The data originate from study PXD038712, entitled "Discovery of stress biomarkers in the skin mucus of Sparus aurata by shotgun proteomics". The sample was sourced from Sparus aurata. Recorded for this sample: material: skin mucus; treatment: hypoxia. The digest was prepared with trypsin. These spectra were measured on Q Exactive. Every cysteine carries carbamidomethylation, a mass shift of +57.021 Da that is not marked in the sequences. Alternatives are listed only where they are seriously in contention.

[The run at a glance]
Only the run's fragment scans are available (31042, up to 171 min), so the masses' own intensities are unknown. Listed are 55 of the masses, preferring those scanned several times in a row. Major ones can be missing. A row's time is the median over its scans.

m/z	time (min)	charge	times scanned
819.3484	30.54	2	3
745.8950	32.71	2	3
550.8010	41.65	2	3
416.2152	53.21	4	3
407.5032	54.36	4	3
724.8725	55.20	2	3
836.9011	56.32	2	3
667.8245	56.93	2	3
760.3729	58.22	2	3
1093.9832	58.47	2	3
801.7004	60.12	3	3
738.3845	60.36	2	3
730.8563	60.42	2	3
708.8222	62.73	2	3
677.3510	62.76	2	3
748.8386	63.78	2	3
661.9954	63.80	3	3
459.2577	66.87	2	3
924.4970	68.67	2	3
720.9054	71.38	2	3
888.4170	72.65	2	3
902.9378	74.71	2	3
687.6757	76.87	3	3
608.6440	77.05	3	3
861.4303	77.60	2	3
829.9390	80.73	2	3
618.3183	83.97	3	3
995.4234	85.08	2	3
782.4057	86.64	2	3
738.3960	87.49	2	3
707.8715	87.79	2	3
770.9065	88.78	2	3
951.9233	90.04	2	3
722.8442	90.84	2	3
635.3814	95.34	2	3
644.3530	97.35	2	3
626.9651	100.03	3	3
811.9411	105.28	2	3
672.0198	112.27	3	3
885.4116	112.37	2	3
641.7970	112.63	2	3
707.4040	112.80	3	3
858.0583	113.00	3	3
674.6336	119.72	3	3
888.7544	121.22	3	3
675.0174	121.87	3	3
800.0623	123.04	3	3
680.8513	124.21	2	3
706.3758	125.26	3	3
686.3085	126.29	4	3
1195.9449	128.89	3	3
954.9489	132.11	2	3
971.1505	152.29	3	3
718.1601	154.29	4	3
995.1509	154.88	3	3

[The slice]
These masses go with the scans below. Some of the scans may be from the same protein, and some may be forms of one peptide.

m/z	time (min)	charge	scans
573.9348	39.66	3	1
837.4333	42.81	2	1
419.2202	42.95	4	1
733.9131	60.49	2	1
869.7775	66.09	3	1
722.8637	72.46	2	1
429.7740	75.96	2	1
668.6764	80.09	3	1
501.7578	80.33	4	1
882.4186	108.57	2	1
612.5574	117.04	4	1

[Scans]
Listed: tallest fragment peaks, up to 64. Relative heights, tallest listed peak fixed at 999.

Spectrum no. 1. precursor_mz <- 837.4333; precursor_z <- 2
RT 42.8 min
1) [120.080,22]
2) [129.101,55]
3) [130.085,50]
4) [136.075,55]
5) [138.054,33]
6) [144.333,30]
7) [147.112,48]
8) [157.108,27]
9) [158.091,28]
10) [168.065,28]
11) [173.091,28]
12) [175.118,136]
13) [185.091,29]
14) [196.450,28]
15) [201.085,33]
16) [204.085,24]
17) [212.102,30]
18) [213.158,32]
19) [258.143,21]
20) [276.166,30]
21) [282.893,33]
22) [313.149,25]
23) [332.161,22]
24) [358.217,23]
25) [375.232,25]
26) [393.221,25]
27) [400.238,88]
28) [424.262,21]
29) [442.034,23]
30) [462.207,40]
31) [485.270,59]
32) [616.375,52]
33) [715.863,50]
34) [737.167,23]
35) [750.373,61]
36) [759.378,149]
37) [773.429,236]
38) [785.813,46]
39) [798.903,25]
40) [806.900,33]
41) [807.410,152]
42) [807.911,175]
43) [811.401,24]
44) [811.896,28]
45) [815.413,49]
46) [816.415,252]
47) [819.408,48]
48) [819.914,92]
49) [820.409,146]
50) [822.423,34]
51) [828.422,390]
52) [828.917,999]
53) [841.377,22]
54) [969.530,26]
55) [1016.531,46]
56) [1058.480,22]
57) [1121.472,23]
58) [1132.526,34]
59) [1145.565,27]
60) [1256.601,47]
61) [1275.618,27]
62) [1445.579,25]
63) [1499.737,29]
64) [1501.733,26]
Fragment matches: 157.108: y1-18 | 158.091: y1-17 | 173.091: internal-TA | 175.118: y1 | 201.085: internal-EA | 400.238: b3 | 616.375: y6 | 715.863: y13^2 | 750.373: b14^2 | 759.378: y14^2 | 828.422: precursor-18^2 | 828.917: precursor-17^2 | 841.377: b7-17 | 1016.531: y10 | 1058.480: b9 | 1145.565: y11 | 1256.601: y12-18 | 1499.737: b14
Proposed peptides:
  RSREEAEAEVTALGR - 0.99
Source protein: Tropomyosin alpha-3 chain-like (LOC115581997, A0A671UX99)

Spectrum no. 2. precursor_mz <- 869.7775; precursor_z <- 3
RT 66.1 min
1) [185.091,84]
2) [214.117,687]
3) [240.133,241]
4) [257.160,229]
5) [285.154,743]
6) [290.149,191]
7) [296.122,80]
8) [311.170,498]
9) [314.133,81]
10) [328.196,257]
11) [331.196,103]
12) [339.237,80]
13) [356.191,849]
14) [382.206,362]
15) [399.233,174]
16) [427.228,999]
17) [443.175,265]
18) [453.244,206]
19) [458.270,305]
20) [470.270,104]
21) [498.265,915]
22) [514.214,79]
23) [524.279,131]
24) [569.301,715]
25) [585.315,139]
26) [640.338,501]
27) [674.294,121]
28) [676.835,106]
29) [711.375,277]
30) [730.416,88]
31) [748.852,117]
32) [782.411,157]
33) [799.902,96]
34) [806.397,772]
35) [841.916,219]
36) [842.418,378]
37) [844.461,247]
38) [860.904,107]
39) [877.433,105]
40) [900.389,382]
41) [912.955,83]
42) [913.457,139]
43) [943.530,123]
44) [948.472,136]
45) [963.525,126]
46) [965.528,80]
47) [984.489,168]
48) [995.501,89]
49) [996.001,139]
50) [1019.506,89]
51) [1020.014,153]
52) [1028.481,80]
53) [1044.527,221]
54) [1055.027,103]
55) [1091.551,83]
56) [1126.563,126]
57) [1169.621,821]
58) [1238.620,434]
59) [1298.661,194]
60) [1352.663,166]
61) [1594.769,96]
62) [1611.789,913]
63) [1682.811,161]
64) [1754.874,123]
Fragment matches: no assignments
Proposed peptides: unassigned

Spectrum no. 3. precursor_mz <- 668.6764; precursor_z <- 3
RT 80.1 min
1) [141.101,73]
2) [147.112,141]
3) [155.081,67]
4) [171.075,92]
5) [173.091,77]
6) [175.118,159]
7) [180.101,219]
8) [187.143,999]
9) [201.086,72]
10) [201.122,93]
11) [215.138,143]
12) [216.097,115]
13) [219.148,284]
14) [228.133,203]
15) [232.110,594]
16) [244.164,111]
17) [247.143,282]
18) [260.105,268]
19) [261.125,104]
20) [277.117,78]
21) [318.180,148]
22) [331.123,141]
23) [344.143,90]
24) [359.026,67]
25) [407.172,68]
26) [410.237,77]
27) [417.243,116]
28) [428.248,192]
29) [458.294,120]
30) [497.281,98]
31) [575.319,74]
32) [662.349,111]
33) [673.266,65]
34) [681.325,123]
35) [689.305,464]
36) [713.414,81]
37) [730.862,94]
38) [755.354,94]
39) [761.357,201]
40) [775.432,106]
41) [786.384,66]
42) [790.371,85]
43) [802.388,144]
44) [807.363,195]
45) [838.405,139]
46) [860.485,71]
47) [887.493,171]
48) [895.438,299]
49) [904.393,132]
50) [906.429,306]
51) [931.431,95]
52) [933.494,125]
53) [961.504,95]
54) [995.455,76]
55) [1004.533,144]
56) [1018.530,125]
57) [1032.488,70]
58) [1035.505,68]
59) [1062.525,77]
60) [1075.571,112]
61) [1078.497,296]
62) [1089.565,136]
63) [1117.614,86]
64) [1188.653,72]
Fragment matches: 147.112: y1 | 187.143: a2 | 215.138: b2 | 344.143: internal-IDD | 775.432: y6 | 895.438: y16^2 | 933.494: y8 | 1004.533: y9 | 1117.614: y10 | 1188.653: y11
Proposed peptides:
  TIDDLEEALASAKEENKK - 0.90
Source protein: Tropomyosin alpha-3 chain-like (LOC115581997, A0A671UX99)

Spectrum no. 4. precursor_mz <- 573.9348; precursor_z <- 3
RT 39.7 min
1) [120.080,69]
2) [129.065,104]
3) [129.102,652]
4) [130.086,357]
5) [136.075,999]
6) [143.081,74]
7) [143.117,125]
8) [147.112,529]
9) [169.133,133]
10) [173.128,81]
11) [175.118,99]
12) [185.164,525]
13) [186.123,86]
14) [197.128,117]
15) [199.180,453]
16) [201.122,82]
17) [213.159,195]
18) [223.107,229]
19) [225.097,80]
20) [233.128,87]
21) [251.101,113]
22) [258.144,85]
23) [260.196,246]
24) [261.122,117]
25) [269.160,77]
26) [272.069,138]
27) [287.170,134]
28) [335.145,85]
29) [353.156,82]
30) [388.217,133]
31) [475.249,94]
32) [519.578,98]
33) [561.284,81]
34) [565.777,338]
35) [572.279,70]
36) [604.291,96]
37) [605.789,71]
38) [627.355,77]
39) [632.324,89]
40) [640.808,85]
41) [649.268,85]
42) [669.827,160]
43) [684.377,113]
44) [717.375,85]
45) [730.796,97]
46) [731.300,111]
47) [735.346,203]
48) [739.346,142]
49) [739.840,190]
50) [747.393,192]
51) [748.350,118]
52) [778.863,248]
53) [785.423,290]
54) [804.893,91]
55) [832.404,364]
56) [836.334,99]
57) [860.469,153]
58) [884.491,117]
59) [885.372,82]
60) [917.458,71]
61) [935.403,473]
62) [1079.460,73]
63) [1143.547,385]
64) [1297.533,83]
Fragment matches: 129.102: y1-18 | 130.086: y1-17 | 136.075: imm. Y | 147.112: y1 | 223.107: a2 | 251.101: b2 | 260.196: y2 | 519.578: y12^3 | 669.827: y10^2 | 730.796: b11^2 | 731.300: b11^2 13C | 735.346: y11^2 | 778.863: y12^2
Proposed peptides:
  YSMKEDRYEEEIK - 0.99
Source protein: Tropomyosin alpha-3 chain-like (LOC115581997, A0A671UX99)

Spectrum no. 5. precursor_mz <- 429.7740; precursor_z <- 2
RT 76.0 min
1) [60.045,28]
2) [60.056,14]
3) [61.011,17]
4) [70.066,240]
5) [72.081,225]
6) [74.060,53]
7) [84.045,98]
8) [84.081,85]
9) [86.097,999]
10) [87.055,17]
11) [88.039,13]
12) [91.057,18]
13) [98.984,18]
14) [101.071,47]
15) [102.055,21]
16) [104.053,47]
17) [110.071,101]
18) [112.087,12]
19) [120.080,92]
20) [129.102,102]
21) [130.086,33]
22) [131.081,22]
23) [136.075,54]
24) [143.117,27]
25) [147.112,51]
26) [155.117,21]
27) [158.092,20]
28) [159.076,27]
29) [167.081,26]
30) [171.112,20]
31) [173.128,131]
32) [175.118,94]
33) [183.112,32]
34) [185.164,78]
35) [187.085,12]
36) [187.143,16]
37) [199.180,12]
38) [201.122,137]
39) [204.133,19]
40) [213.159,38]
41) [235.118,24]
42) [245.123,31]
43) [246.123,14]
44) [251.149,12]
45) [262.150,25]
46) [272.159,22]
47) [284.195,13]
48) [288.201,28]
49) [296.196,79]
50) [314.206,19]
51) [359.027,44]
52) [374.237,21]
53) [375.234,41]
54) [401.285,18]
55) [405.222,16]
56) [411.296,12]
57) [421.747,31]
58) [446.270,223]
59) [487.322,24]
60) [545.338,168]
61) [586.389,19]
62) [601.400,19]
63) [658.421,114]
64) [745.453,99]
Fragment matches: 60.045: imm. S | 72.081: imm. V | 86.097: imm. L/I | 112.087: imm. R-17 | 143.117: internal-VA-28 | 158.092: y1-17 | 171.112: internal-VA | 173.128: a2 | 175.118: y1 | 183.112: b2-18 | 185.164: internal-LV-28 | 201.122: b2 | 213.159: internal-LV | 245.123: y2-17 | 262.150: y2 | 272.159: internal-ALS | 284.195: internal-LVA | 296.196: b3-18 | 314.206: b3 | 375.234: y3 | 446.270: y4 | 545.338: y5 | 658.421: y6 | 745.453: y7
Proposed peptides:
  LSLVALSR - 0.99
Source protein: DnaJ heat shock protein family (Hsp40) member C13 (DNAJC13, A0A671XL00)

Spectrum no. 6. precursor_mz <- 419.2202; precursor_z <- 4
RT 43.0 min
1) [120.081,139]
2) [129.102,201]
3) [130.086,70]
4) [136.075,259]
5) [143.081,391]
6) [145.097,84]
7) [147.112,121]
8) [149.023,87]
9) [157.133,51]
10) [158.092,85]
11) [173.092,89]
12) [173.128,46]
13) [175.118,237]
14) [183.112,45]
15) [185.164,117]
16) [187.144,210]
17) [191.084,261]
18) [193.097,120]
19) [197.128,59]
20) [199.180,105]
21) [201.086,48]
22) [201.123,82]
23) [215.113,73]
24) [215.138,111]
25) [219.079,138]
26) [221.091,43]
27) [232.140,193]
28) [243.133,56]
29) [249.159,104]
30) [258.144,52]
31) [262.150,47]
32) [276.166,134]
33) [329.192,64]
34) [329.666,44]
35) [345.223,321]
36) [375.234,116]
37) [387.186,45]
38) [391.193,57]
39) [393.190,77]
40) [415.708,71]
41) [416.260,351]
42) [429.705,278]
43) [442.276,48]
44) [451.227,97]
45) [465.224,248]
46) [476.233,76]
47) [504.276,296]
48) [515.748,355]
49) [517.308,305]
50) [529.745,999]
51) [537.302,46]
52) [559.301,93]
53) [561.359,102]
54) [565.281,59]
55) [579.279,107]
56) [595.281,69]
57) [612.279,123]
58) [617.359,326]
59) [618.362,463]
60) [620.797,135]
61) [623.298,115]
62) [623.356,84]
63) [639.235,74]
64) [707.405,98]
Fragment matches: 158.092: y1-17 | 175.118: y1 | 215.113: y2-17 | 232.140: y2 | 329.666: b5^2 | 345.223: y3 | 416.260: y4 | 429.705: b7^2 | 465.224: b8^2 | 517.308: y5 | 529.745: b9^2 | 579.279: b10^2 | 620.797: b11-18^2
Proposed peptides:
  RSREEAEAEVTALGR - 0.99
Source protein: Tropomyosin alpha-3 chain-like (LOC115581997, A0A671UX99)

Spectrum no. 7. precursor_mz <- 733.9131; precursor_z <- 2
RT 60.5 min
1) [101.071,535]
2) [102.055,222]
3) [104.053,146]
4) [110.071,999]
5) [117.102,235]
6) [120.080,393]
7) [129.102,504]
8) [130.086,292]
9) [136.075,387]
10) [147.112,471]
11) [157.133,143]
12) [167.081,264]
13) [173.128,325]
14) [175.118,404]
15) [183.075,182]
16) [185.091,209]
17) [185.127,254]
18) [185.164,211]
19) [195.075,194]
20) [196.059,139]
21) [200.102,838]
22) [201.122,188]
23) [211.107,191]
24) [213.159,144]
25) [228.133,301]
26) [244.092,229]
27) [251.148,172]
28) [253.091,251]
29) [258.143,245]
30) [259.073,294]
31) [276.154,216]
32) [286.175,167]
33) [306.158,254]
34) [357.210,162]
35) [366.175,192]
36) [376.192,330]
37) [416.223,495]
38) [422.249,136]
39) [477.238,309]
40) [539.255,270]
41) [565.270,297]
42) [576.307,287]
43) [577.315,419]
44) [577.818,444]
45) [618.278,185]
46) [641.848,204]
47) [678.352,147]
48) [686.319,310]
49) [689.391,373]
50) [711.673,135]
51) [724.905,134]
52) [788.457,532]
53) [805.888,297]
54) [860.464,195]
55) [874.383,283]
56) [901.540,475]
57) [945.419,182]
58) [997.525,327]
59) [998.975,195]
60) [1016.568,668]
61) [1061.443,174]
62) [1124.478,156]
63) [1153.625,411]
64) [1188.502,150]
Fragment matches: 102.055: imm. E | 110.071: imm. H | 129.102: y1-18 | 130.086: y1-17 | 147.112: y1 | 157.133: a2 | 185.127: b2 | 258.143: y2-18 | 276.154: y2 | 286.175: b3 | 357.210: b4 | 641.848: y11^2 | 724.905: precursor-18^2 | 860.464: y7 | 997.525: y8
Proposed peptides:
  LATALHKLDEVEK - 0.95
Source protein: Tropomyosin alpha-3 chain-like (LOC115581997, A0A671UX99)
Looks chimeric with: EM(ox)QDAGMFYSNR [z=2] - 175.118: y1 | 376.192: y3 | 539.255: y4 | 686.319: y5 | 874.383: y7 | 945.419: y8 | 1188.502: y10

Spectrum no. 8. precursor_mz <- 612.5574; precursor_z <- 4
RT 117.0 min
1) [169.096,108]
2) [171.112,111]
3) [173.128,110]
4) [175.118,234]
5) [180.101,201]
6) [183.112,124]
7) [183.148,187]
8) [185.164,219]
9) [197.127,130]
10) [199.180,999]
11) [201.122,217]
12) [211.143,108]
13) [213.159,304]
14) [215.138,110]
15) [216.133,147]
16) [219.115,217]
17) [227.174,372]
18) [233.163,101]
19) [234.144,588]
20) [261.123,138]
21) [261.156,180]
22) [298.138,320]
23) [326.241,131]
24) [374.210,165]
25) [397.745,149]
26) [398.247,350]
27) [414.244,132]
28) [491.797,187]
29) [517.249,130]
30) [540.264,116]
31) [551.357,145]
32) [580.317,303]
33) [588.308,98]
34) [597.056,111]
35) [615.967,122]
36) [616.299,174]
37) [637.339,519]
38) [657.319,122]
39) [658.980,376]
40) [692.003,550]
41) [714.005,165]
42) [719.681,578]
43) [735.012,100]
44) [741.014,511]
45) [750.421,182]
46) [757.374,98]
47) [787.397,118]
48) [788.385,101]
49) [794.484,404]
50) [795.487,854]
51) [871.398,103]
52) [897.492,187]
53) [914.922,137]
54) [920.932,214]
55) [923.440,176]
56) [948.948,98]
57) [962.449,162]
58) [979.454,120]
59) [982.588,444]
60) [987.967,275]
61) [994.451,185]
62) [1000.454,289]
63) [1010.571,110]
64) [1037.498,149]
Fragment matches: 199.180: a2 | 216.133: y2-18 | 227.174: b2 | 234.144: y2 | 374.210: b3 | 517.249: y9^2 | 615.967: y16^3 | 616.299: y16^3 13C | 658.980: y17^3 | 692.003: y18^3 | 741.014: y19^3 | 788.385: b7 | 923.440: y16^2 | 979.454: y17-17^2 | 987.967: y17^2 | 1037.498: y18^2
Proposed peptides:
  LLM(ox)VEGELERVEDRAEQAESK - 0.90
Source protein: Tropomyosin alpha-3 chain-like (LOC115581997, A0A671UX99)

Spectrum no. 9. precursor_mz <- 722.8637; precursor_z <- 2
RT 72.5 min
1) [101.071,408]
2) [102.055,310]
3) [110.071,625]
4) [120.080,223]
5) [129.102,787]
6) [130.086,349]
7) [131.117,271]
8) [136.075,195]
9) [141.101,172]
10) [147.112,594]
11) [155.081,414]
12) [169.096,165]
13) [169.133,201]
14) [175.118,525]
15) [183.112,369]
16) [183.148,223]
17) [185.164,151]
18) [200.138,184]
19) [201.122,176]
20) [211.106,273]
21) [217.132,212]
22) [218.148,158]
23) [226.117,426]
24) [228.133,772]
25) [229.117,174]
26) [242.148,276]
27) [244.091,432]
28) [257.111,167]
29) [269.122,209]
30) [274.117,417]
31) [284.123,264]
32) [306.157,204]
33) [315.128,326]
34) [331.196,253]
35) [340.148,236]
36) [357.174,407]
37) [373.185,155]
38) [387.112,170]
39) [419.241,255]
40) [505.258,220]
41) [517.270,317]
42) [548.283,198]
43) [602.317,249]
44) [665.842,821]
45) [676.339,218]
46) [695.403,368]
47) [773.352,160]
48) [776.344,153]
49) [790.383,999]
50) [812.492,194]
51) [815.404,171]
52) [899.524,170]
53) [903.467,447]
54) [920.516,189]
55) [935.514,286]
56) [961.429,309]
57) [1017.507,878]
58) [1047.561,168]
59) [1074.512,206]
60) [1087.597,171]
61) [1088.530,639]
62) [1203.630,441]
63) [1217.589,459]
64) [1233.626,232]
Fragment matches: 101.071: imm. Q | 102.055: imm. E | 175.118: y1 | 200.138: a2 | 211.106: b2-17 | 228.133: b2 | 306.157: y2 | 315.128: internal-NEA | 340.148: b3-17 | 357.174: b3 | 419.241: y3 | 548.283: y4 | 676.339: y5 | 773.352: y6-17 | 790.383: y6 | 903.467: y7 | 1017.507: y8 | 1217.589: y10
Proposed peptides:
  LNEANLNQELMR - 0.99
Source protein: N-terminal kinase-like protein (SCYL1, A0A671WZ42)

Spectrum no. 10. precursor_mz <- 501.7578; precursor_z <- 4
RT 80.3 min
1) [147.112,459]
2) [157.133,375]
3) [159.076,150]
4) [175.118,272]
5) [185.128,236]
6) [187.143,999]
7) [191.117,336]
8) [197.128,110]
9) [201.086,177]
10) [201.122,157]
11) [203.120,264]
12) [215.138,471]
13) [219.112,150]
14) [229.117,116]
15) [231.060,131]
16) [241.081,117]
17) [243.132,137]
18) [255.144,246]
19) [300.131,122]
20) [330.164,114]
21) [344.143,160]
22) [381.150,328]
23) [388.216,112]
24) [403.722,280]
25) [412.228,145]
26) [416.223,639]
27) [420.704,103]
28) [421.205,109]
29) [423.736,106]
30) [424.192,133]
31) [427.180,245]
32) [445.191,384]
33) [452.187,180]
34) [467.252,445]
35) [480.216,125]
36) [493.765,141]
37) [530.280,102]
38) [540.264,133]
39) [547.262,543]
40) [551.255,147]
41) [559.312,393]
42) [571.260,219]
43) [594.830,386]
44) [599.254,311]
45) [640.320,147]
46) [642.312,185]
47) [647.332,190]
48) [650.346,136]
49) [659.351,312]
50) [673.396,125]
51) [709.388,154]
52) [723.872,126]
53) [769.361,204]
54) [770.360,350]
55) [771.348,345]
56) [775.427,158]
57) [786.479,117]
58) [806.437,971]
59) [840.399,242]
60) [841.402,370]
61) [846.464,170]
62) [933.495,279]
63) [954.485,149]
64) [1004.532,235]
The same neutral mass as scan 3, in a different charge state and at about the same time. Recurring here: that scan's b2, y1, y6, y8 and y9.
Fragment matches: 147.112: y1 | 187.143: a2 | 197.128: b2-18 | 215.138: b2 | 330.164: b3 | 344.143: internal-IDD | 388.216: y6^2 | 423.736: y7^2 | 427.180: b4-18 | 445.191: b4 | 467.252: y8^2 | 493.765: y9-18^2 | 540.264: b5-18 | 559.312: y10^2 | 594.830: y11^2 | 647.332: y5 | 650.346: y12-18^2 | 659.351: y12^2 | 723.872: y13^2 | 775.427: y6 | 846.464: y7 | 933.495: y8 | 1004.532: y9
Proposed peptides:
  TIDDLEEALASAKEENKK - 0.99
Source protein: Tropomyosin alpha-3 chain-like (LOC115581997, A0A671UX99)

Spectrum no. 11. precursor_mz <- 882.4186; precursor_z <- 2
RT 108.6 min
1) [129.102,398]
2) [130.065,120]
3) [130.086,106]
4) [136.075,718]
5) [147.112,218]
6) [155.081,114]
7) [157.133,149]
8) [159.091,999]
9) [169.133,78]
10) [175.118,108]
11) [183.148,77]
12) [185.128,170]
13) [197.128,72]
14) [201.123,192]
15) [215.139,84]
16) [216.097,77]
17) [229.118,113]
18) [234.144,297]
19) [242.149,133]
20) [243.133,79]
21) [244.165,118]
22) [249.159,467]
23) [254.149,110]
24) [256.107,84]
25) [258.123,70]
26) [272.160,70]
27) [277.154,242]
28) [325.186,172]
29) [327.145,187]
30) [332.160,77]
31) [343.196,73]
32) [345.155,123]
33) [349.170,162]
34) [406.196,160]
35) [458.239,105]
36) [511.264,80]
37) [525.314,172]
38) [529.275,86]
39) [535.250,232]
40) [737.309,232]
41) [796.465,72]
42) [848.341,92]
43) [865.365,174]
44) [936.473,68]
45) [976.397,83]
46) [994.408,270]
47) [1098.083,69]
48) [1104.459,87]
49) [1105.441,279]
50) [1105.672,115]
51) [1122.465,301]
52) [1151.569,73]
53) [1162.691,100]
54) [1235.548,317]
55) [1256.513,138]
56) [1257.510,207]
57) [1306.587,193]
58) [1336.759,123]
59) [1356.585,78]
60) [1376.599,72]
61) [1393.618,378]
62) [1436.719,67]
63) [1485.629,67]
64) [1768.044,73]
Fragment matches: 129.102: y1-18 | 130.086: y1-17 | 147.112: y1 | 157.133: a2 | 159.091: imm. W | 185.128: b2 | 216.097: internal-QS | 234.144: y2 | 242.149: internal-LQ | 254.149: internal-SAL-18 | 258.123: internal-AW | 272.160: internal-SAL | 327.145: internal-AWS-18 | 345.155: internal-AWS | 349.170: y3 | 458.239: b4 | 511.264: b5-18 | 529.275: b5 | 535.250: y4 | 737.309: y6 | 848.341: y7-17 | 865.365: y7 | 976.397: y8-18 | 994.408: y8 | 1104.459: y9-18 | 1105.441: y9-17 | 1122.465: y9 | 1235.548: y10 | 1306.587: y11 | 1376.599: y12-17 | 1393.618: y12
Proposed peptides:
  LAWSALQEQSDWDSK - 0.99
Source protein: Eukaryotic translation initiation factor 2-alpha kinase 2 (A0A671VI25)

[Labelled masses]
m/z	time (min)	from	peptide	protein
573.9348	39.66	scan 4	YSMKEDRYEEEIK	Tropomyosin alpha-3 chain-like (A0A671UX99)
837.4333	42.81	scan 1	RSREEAEAEVTALGR	Tropomyosin alpha-3 chain-like (A0A671UX99)
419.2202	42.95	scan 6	RSREEAEAEVTALGR	Tropomyosin alpha-3 chain-like (A0A671UX99)
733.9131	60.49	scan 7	LATALHKLDEVEK	Tropomyosin alpha-3 chain-like (A0A671UX99)
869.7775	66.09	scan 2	not assigned	-
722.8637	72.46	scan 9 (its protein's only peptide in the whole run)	LNEANLNQELMR	SCYL1 (rests on one peptide)
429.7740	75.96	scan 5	LSLVALSR	DNAJC13
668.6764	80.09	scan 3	TIDDLEEALASAKEENKK	Tropomyosin alpha-3 chain-like (A0A671UX99)
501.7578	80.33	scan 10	TIDDLEEALASAKEENKK	Tropomyosin alpha-3 chain-like (A0A671UX99)
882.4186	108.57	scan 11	LAWSALQEQSDWDSK	Eukaryotic translation initiation factor 2-alpha kinase 2 (A0A671VI25)
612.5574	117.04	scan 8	LLM(ox)VEGELERVEDRAEQAESK	Tropomyosin alpha-3 chain-like (A0A671UX99)

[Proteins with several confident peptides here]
- Scans 1, 3, 4, 6, 7, 8 and 10: 5 peptides of Tropomyosin alpha-3 chain-like (LOC115581997, A0A671UX99). These scans cover residues 41-55, 71-83, 134-154, 179-191 and 217-234 of its 249 residues.